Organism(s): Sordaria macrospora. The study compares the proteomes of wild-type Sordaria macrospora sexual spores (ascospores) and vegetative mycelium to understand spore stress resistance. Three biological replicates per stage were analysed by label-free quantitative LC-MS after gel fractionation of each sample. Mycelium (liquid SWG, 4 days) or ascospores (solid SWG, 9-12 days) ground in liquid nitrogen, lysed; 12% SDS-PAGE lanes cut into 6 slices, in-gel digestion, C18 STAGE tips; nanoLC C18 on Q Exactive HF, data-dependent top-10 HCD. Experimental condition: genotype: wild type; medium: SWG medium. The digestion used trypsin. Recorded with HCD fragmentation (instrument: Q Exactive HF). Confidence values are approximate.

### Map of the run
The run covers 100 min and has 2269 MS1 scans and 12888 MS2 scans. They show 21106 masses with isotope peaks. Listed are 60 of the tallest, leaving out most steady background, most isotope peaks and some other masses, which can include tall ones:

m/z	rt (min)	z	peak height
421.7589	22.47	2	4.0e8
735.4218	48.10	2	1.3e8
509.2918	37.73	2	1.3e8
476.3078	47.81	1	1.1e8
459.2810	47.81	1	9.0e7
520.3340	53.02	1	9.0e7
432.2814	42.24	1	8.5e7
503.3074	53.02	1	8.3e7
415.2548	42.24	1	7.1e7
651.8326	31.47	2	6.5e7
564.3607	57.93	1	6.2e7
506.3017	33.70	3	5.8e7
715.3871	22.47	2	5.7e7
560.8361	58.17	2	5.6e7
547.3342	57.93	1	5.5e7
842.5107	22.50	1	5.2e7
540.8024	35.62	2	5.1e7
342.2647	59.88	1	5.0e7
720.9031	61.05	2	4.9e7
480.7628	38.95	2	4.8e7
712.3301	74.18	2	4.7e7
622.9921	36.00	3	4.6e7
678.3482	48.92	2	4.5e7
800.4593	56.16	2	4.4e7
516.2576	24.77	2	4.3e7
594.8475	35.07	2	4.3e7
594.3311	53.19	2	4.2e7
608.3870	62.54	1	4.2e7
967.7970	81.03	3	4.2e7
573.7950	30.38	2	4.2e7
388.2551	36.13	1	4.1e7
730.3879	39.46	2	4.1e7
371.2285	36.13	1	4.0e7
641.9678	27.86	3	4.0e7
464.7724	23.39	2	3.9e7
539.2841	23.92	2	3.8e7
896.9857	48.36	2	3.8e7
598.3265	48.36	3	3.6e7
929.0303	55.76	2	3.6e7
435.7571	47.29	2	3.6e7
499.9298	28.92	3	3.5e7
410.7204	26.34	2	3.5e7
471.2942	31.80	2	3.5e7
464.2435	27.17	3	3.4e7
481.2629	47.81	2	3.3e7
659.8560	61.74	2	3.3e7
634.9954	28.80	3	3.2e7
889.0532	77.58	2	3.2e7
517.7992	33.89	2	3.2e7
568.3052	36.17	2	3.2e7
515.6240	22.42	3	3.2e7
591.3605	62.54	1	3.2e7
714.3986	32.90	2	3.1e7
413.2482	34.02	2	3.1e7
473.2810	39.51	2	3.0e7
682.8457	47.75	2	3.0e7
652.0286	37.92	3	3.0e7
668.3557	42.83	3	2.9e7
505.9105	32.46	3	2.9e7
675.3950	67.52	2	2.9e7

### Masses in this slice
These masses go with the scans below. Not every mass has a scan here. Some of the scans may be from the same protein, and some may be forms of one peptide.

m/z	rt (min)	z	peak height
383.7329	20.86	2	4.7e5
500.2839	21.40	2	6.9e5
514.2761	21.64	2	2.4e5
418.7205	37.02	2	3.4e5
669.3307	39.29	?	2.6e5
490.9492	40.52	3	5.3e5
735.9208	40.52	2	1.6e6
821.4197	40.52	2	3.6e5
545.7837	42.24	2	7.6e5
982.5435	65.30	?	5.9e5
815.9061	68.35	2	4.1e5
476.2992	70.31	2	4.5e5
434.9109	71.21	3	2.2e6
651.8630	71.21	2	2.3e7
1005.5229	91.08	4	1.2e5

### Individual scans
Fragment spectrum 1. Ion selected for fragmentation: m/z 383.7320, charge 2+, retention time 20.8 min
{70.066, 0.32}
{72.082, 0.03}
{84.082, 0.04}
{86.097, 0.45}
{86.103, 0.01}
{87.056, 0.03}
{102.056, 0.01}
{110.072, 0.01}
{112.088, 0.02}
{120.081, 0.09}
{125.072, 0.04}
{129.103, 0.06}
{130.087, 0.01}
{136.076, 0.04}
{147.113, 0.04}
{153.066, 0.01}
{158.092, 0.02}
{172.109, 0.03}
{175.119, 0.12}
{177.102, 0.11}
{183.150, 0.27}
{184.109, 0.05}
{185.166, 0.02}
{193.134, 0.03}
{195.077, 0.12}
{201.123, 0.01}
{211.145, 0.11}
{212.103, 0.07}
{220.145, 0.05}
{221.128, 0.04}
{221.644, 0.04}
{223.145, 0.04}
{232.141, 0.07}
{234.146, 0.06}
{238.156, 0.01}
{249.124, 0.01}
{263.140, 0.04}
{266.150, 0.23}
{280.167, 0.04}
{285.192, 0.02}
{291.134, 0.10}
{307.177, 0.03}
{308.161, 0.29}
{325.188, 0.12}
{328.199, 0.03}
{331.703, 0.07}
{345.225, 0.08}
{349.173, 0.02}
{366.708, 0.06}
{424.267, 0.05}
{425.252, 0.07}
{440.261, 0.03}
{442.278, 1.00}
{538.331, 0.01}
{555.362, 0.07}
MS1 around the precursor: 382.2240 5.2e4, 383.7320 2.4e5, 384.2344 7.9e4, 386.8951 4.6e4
Matched peaks:
175.119	y1 +R
232.141	y2 +G
345.225	y3 +L
442.278	y4 +P
221.644	y4 2+
555.362	y5 +I
212.103	b2 +NP
325.188	b3 +I
158.092	y1-NH3
328.199	y3-NH3
424.267	y4-H2O
425.252	y4-NH3
538.331	y5-NH3
195.077	b2-NH3
307.177	b3-H2O
308.161	b3-NH3
87.056	a1
184.109	a2
183.150	int(PI-CO)
211.145	int(PI)
70.066	imm. P
86.097	imm. L/I
112.088	imm. R-NH3
Interpretation: NPIPLGR
Confidence: 99%
Source protein: Homoserine kinase (SMACR_07850, A0A8S8ZLQ3)

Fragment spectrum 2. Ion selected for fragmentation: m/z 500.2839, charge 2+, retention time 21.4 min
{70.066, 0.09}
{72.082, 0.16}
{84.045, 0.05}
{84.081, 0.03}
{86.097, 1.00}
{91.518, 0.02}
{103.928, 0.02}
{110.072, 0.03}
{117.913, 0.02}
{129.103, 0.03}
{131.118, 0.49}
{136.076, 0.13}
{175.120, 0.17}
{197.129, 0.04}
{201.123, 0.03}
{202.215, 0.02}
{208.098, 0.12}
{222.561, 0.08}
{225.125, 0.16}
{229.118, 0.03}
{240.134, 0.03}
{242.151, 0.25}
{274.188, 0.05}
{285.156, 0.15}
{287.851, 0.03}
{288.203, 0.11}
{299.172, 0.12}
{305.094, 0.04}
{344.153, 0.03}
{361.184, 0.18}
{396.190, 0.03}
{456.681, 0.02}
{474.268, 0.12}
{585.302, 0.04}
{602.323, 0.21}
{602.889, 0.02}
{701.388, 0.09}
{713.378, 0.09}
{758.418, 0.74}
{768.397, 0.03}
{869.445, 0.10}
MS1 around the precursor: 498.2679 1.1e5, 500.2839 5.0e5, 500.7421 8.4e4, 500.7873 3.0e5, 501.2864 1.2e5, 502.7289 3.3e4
Matched peaks:
175.120	y1 +R
361.184	y3 +GE
474.268	y4 +L
602.323	y5 +Q
758.418	y7 +GV
242.151	b2 +LQ
299.172	b3 +G
585.302	y5-NH3
869.445	y8-NH3
225.125	b2-NH3
285.156	int(QGV)
72.082	imm. V
84.045	imm. E-H2O
86.097	imm. L/I
Interpretation: LQGVQLGER
Confidence: 99%
Source protein: RRM domain-containing protein (SMACR_00491, A0A8S9A428)

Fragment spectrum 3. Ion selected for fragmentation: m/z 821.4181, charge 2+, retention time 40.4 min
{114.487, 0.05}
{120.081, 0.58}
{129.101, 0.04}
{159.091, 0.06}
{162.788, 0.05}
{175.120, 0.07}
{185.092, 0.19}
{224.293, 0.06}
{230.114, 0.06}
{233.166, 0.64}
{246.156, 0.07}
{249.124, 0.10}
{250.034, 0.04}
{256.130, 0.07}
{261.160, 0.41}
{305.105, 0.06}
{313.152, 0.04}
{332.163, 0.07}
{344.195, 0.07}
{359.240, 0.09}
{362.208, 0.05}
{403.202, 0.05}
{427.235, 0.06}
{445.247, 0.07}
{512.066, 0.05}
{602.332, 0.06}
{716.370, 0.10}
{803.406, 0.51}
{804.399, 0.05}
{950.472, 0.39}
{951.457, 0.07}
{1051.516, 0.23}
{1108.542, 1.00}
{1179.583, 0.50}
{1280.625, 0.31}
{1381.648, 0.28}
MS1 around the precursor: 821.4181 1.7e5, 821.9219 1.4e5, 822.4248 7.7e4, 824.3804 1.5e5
Matched peaks:
175.120	y1 +R
246.156	y2 +A
359.240	y3 +I
602.332	y5 +NE
716.370	y6 +N
803.406	y7 +S
950.472	y8 +F
1051.516	y9 +T
1108.542	y10 +G
1179.583	y11 +A
1280.625	y12 +T
261.160	b2 +LF
362.208	b3 +T
344.195	b3-H2O
445.247	b4-H2O
233.166	a2
230.114	int(TAG)
249.124	int(FT)
120.081	imm. F
Interpretation: LFTTAGTFSNNEIAR
Confidence: 99%
Source protein: NAD-dependent epimerase/dehydratase domain-containing protein (SMACR_04076, A0A8S8ZKU8)

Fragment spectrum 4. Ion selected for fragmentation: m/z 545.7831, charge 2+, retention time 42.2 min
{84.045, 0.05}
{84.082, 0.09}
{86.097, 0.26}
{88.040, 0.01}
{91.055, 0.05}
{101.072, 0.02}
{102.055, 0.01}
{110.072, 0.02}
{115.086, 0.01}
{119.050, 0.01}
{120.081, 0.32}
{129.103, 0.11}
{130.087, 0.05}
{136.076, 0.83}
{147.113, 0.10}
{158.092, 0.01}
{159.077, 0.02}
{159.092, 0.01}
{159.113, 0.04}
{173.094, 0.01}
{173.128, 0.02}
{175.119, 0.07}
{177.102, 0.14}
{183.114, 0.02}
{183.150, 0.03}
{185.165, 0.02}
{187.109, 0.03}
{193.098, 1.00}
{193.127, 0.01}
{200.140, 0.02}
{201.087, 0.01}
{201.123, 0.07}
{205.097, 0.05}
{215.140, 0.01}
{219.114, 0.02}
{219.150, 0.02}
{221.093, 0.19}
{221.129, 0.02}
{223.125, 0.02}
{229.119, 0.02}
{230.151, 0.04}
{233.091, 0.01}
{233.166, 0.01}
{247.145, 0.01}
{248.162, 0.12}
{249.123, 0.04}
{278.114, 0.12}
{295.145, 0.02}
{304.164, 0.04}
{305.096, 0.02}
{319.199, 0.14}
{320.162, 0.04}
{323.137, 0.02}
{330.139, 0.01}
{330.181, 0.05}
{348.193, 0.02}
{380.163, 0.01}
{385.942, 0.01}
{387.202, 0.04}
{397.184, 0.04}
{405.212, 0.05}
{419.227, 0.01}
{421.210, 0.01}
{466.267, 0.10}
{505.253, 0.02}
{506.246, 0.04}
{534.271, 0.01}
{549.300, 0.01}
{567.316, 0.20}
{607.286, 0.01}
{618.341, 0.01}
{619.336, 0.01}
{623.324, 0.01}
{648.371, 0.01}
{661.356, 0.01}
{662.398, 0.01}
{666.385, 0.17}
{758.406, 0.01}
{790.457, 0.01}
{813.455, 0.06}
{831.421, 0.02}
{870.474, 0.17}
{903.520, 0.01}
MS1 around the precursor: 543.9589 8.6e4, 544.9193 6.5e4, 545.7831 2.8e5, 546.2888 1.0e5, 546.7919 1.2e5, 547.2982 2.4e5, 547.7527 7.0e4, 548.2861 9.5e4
Matched peaks:
147.113	y1 +K
248.162	y2 +T
319.199	y3 +A
466.267	y4 +F
567.316	y5 +T
666.385	y6 +V
813.455	y7 +F
870.474	y8 +G
221.093	b2 +GY
278.114	b3 +G
129.103	y1-H2O
130.087	y1-NH3
230.151	y2-H2O
549.300	y5-H2O
648.371	y6-H2O
506.246	b5-H2O
607.286	b6-H2O
193.098	a2
173.094	int(AT)
173.128	int(VT-CO)
177.102	int(GF-CO)
183.114	int(VT-H2O)
201.123	int(VT)
205.097	int(GF)
219.114	int(FA)
219.150	int(FV-CO)
221.129	int(TF-CO)
247.145	int(FV)
249.123	int(TF)
304.164	int(GFV)
320.162	int(TFA)
330.181	int(FVT-H2O)
348.193	int(FVT)
405.212	int(GFVT)
419.227	int(VTFA)
421.210	int(TFAT)
84.082	imm. K-NH3
120.081	imm. F
136.076	imm. Y
Interpretation: GYGFVTFATK
Confidence: 99%
Source protein: RRM domain-containing protein (SMACR_00491, A0A8S9A428)

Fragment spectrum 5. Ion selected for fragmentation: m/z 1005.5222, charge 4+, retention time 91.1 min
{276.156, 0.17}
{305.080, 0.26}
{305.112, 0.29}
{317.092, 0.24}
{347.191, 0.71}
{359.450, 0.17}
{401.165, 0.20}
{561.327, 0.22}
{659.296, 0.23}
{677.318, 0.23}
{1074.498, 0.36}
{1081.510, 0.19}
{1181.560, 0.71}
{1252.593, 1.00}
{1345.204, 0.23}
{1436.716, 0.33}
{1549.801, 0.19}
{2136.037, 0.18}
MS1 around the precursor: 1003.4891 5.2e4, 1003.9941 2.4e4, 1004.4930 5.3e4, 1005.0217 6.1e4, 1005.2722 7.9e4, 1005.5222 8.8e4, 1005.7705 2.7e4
Matched peaks:
276.156	y2 +EK
347.191	y3 +A
561.327	y5 +TI
1181.560	y10
1252.593	y11 +A
1436.716	y13 +AL
1549.801	y14 +L
677.318	b6
1074.498	b10
659.296	b6-H2O
Interpretation: IVESM[Oxidation]TPATQPGLLGVC[Carbamidomethyl]LSGAGPTILALATENFETIAEK via the M+3 peak
Confidence: 60%
Source protein: Homoserine kinase (SMACR_07850, A0A8S8ZLQ3), if the peptide is right

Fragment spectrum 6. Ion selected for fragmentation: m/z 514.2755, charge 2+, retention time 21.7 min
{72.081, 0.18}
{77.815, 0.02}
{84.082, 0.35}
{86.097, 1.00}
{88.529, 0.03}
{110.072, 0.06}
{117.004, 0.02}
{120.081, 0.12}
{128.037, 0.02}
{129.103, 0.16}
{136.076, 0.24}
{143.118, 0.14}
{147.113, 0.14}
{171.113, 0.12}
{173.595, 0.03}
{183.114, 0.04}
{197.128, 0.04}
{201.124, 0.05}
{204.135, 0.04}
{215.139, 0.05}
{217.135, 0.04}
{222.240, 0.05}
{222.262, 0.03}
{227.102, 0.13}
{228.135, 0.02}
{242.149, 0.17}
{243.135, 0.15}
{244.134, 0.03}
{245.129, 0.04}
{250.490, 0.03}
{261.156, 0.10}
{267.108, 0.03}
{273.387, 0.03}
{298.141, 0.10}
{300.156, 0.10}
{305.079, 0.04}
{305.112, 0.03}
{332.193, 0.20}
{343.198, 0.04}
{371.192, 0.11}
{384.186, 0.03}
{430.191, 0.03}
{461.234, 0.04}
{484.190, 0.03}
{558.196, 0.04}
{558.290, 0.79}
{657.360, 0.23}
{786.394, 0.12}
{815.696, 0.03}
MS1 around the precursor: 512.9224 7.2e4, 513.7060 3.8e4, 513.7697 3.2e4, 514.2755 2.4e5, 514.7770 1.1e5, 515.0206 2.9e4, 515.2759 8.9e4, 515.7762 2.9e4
Matched peaks:
147.113	y1 +K
204.135	y2 +G
261.156	y3 +G
332.193	y4 +A
461.234	y5 +E
558.290	y6 +P
657.360	y7 +V
786.394	y8 +E
242.149	b3 +AGL
371.192	b4 +E
129.103	y1-H2O
244.134	y3-NH3
343.198	a4
143.118	int(GL-CO)
171.113	int(GL)
197.128	int(VP)
215.139	int(LE-CO)
227.102	int(PE)
243.135	int(LE)
298.141	int(PEA)
300.156	int(GLE)
72.081	imm. V
84.082	imm. K-NH3
86.097	imm. L/I
Interpretation: AGLEVPEAGGK
Confidence: 99%
Source protein: NAD-dependent epimerase/dehydratase domain-containing protein (SMACR_04076, A0A8S8ZKU8)

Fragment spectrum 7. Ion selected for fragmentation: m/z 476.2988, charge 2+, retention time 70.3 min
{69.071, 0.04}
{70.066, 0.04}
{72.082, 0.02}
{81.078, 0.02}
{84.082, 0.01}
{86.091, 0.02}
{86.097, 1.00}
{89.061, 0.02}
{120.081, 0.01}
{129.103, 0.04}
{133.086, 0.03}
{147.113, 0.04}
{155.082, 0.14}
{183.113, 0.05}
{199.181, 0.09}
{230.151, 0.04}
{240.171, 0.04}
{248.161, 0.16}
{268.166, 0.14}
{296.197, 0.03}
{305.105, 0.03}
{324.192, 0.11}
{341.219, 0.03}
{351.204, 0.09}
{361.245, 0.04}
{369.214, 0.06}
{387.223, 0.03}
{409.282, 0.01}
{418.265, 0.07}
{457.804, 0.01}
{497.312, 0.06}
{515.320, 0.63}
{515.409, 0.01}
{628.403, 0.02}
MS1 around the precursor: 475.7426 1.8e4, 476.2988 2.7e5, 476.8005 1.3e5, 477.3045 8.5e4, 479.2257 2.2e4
Matched peaks:
147.113	y1 +K
248.161	y2 +T
361.245	y3 +L
418.265	y4 +G
515.320	y5 +P
628.403	y6 +I
324.192	b3 +[Gln->pyro-Glu]-QVL
129.103	y1-H2O
230.151	y2-H2O
497.312	y5-H2O
183.113	a2
296.197	a3
155.082	int(PG)
268.166	int(IPG)
369.214	int(PGLT)
70.066	imm. P
72.082	imm. V
84.082	imm. K-NH3
86.097	imm. L/I
Interpretation: [Gln->pyro-Glu]-QVLIPGLTK
Confidence: 99%
Source protein: Homoserine kinase (SMACR_07850, A0A8S8ZLQ3)

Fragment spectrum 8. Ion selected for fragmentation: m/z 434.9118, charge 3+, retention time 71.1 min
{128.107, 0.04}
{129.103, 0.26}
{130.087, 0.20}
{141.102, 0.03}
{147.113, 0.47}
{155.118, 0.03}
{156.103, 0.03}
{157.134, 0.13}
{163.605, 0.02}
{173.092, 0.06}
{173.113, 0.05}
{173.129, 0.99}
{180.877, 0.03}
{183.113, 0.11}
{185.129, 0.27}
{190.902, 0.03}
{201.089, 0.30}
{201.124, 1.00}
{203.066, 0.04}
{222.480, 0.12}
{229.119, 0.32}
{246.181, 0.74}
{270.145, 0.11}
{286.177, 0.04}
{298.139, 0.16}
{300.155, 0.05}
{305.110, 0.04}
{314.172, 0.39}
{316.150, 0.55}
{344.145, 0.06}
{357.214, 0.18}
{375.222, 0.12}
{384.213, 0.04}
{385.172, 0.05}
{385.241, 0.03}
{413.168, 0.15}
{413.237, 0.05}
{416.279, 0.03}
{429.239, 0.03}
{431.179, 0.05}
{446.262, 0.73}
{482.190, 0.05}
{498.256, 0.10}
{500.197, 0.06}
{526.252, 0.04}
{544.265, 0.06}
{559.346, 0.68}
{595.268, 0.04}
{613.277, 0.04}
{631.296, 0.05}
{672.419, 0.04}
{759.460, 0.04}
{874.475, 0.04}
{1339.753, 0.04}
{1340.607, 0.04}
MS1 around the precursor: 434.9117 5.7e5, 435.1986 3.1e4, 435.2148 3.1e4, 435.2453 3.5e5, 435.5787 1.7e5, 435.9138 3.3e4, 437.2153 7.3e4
Matched peaks:
147.113	y1 +K
246.181	y2 +V
375.222	y3 +E
446.262	y4 +A
559.346	y5 +I
759.460	y7 +SI
201.124	b2 +SL
316.150	b3 +D
429.239	b4 +L
544.265	b5 +D
631.296	b6 +S
129.103	y1-H2O
130.087	y1-NH3
357.214	y3-H2O
183.113	b2-H2O
298.139	b3-H2O
526.252	b5-H2O
613.277	b6-H2O
173.129	a2
157.134	int(IA-CO)
173.092	int(AE-CO)
185.129	int(IA)
201.089	int(AE)
203.066	int(DS)
229.119	int(LD)
300.155	int(AEV)
314.172	int(IAE)
344.145	int(DLD)
413.237	int(IAEV)
431.179	int(DLDS)
Interpretation: SLDLDSIIAEVK
Confidence: 99%
Source protein: Keratin, type II cytoskeletal 1 (KRT1, P04264, Homo sapiens) (or a close relative), a common contaminant

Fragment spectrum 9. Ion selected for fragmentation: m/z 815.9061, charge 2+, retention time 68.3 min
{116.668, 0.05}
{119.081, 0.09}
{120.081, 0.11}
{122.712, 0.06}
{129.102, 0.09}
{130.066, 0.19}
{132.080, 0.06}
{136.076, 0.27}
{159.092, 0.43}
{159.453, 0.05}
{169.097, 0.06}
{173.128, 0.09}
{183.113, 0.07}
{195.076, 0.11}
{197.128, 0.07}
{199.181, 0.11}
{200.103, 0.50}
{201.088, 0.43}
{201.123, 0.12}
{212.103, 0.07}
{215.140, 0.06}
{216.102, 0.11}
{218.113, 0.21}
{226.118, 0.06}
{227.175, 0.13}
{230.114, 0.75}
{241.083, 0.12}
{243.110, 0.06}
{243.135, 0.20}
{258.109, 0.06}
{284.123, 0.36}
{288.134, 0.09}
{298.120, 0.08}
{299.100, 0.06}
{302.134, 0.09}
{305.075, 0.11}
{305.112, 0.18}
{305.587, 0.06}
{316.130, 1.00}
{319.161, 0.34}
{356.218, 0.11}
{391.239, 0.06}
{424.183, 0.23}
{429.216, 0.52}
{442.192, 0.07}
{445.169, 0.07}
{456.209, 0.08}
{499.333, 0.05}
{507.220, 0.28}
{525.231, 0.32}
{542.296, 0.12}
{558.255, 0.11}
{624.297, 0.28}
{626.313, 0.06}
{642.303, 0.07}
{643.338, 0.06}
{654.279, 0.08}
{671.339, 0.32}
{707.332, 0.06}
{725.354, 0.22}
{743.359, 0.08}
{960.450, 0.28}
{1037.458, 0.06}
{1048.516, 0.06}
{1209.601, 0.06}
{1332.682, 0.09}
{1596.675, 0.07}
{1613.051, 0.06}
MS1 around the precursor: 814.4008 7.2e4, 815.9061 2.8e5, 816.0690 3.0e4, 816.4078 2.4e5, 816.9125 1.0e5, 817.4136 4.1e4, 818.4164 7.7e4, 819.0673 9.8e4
Matched peaks:
218.113	y2 +QA
319.161	y3 +T
960.450	y10
316.130	b2 +WE
429.216	b3 +L
542.296	b4 +L
671.339	b5 +E
200.103	y2-H2O
201.088	y2-NH3
302.134	y3-NH3
298.120	b2-H2O
288.134	a2
284.123	int(PAD)
356.218	int(ELL)
442.192	int(PADGT)
159.092	imm. W
Interpretation: WELLEPADGTTVTQA
Confidence: 90%
Source protein: Homoserine kinase (SMACR_07850, A0A8S8ZLQ3)

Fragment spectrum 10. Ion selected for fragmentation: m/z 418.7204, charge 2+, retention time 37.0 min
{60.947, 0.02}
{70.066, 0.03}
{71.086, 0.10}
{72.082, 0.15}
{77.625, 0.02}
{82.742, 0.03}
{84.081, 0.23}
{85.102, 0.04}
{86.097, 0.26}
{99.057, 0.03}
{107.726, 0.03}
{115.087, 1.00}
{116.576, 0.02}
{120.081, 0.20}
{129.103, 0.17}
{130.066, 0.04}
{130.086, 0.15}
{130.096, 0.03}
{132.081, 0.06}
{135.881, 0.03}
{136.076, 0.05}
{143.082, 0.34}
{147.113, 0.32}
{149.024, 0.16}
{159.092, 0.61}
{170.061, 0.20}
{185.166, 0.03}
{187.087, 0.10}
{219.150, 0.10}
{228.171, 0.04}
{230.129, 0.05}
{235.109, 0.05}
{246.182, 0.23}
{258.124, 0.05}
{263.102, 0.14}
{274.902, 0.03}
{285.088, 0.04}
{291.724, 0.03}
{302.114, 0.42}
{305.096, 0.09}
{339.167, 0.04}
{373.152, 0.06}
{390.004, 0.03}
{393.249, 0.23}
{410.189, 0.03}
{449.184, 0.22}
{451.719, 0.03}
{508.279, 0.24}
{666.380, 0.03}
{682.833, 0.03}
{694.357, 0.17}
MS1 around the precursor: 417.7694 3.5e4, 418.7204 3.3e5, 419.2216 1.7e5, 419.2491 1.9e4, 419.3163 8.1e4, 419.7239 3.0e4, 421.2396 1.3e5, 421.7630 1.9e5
Matched peaks:
147.113	y1 +K
246.182	y2 +V
393.249	y3 +F
508.279	y4 +D
694.357	y5 +W
143.082	b2 +AA
129.103	y1-H2O
130.086	y1-NH3
228.171	y2-H2O
339.167	y5-NH3 2+
115.087	a2
230.129	int(AW-CO)
235.109	int(DF-CO)
258.124	int(AW)
263.102	int(DF)
302.114	int(WD)
373.152	int(AWD)
449.184	int(WDF)
72.082	imm. V
84.081	imm. K-NH3
120.081	imm. F
159.092	imm. W
Interpretation: AAWDFVK
Confidence: 99%
Source protein: NAD-dependent epimerase/dehydratase domain-containing protein (SMACR_04076, A0A8S8ZKU8)

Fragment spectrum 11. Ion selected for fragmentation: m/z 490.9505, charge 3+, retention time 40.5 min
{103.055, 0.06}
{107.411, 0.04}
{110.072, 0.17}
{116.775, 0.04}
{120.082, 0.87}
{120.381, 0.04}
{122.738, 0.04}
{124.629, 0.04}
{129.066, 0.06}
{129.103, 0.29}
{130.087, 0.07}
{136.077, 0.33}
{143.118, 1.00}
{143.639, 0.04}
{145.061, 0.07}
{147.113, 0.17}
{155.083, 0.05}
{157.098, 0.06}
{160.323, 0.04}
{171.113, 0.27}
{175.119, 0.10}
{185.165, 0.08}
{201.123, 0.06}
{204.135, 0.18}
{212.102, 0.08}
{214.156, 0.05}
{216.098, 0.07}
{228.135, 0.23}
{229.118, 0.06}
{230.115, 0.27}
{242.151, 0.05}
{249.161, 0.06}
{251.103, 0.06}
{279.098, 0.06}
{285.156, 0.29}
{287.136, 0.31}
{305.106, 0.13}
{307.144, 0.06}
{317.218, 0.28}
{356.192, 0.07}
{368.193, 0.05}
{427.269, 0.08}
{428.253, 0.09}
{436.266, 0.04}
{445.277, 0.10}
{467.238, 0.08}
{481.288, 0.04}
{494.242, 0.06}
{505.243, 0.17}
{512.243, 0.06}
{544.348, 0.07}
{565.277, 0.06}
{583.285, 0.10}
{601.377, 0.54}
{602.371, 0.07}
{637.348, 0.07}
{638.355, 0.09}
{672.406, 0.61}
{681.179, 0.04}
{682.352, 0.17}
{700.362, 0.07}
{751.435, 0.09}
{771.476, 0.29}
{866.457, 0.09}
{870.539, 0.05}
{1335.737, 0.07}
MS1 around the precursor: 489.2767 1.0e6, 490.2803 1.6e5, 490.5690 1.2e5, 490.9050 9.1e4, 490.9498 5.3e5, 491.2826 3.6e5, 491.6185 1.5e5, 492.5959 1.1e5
Matched peaks:
147.113	y1 +K
204.135	y2 +G
317.218	y3 +L
445.277	y4 +Q
544.348	y5 +V
601.377	y6 +G
672.406	y7 +A
771.476	y8 +V
870.539	y9 +V
171.113	b2 +GL
228.135	b3 +G
700.362	b9
129.103	y1-H2O
130.087	y1-NH3
428.253	y4-NH3
427.269	y9-NH3 2+
512.243	b7-H2O
583.285	b8-H2O
682.352	b9-H2O
143.118	a2
129.066	int(GA)
145.061	int(GS)
157.098	int(GV)
214.156	int(QL-CO)
216.098	int(SGA)
242.151	int(QL)
285.156	int(GVQ)
287.136	int(SGAA)
356.192	int(AGVQ)
Interpretation: GLGSSGAAVVAGVQLGK
Confidence: 99%
Source protein: Homoserine kinase (SMACR_07850, A0A8S8ZLQ3)

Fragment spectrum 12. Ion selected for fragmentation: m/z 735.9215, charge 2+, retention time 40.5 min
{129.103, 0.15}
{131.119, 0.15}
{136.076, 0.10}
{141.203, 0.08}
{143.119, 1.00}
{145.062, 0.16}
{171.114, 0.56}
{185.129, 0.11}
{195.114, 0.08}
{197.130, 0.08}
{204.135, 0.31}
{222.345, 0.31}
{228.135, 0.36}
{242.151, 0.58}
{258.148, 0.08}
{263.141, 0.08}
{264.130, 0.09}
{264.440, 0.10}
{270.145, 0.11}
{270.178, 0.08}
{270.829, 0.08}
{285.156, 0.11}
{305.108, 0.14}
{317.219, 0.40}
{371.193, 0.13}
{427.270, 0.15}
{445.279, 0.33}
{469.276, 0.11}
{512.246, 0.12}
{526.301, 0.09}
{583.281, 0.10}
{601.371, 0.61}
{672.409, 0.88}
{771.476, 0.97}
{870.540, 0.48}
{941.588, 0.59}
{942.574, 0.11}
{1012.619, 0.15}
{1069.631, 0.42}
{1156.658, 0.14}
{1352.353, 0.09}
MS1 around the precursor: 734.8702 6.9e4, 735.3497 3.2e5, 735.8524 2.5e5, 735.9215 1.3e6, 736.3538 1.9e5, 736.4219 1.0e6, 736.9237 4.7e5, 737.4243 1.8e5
Same neutral mass as scan 11, at another charge and at about the same time. The peaks in common include that scan's b3, y2, y3, y4, y6, y7, y8 and y9.
Matched peaks:
204.135	y2 +GK
317.219	y3 +L
445.279	y4 +Q
601.371	y6 +GV
672.409	y7 +A
771.476	y8 +V
870.540	y9 +V
941.588	y10 +A
1012.619	y11 +A
1069.631	y12 +G
1156.658	y13 +S
171.114	b2 +GL
228.135	b3 +G
129.103	y1-H2O
427.270	y4-H2O
512.246	b7-H2O
583.281	b8-H2O
143.119	a2
145.062	int(GS)
242.151	int(QL)
285.156	int(GVQ)
Interpretation: GLGSSGAAVVAGVQLGK
Confidence: 99%
Source protein: Homoserine kinase (SMACR_07850, A0A8S8ZLQ3)

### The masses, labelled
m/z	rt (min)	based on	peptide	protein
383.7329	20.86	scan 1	NPIPLGR	Homoserine kinase (A0A8S8ZLQ3)
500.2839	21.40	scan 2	LQGVQLGER	RRM domain-containing protein (A0A8S9A428)
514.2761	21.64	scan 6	AGLEVPEAGGK	NAD-dependent epimerase/dehydratase domain-containing protein (A0A8S8ZKU8)
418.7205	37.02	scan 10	AAWDFVK	NAD-dependent epimerase/dehydratase domain-containing protein (A0A8S8ZKU8)
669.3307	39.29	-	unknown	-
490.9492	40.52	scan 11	GLGSSGAAVVAGVQLGK	Homoserine kinase (A0A8S8ZLQ3)
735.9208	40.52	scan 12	GLGSSGAAVVAGVQLGK	Homoserine kinase (A0A8S8ZLQ3)
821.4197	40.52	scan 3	LFTTAGTFSNNEIAR	NAD-dependent epimerase/dehydratase domain-containing protein (A0A8S8ZKU8)
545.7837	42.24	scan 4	GYGFVTFATK	RRM domain-containing protein (A0A8S9A428)
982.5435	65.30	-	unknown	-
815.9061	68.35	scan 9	WELLEPADGTTVTQA	Homoserine kinase (A0A8S8ZLQ3)
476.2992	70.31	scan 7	[Gln->pyro-Glu]-QVLIPGLTK	Homoserine kinase (A0A8S8ZLQ3)
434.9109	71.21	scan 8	SLDLDSIIAEVK	KRT1 of Homo sapiens (or a close relative), a contaminant
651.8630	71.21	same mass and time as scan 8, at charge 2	SLDLDSIIAEVK	KRT1 of Homo sapiens (or a close relative), a contaminant
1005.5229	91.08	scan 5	IVESM[Oxidation]TPATQPGLLGVC[Carbamidomethyl]LSGAGPTILALATENFETIAEK via the M+3 peak (uncertain)	Homoserine kinase (A0A8S8ZLQ3), if the peptide is right

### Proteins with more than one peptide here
- Scans 1, 7, 9, 11 and 12: 4 peptides of Homoserine kinase (SMACR_07850, A0A8S8ZLQ3). These scans cover residues 103-126, 284-292 and 345-359 of its 359 residues. Scan 5 may belong here too.
- Scans 2 and 4: 2 peptides of RRM domain-containing protein (SMACR_00491, A0A8S9A428). These scans cover residues 420-429 and 501-509 of its 601 residues.
- Scans 3, 6 and 10: 3 peptides of NAD-dependent epimerase/dehydratase domain-containing protein (SMACR_04076, A0A8S8ZKU8). These scans cover residues 176-182, 256-266 and 268-282 of its 349 residues.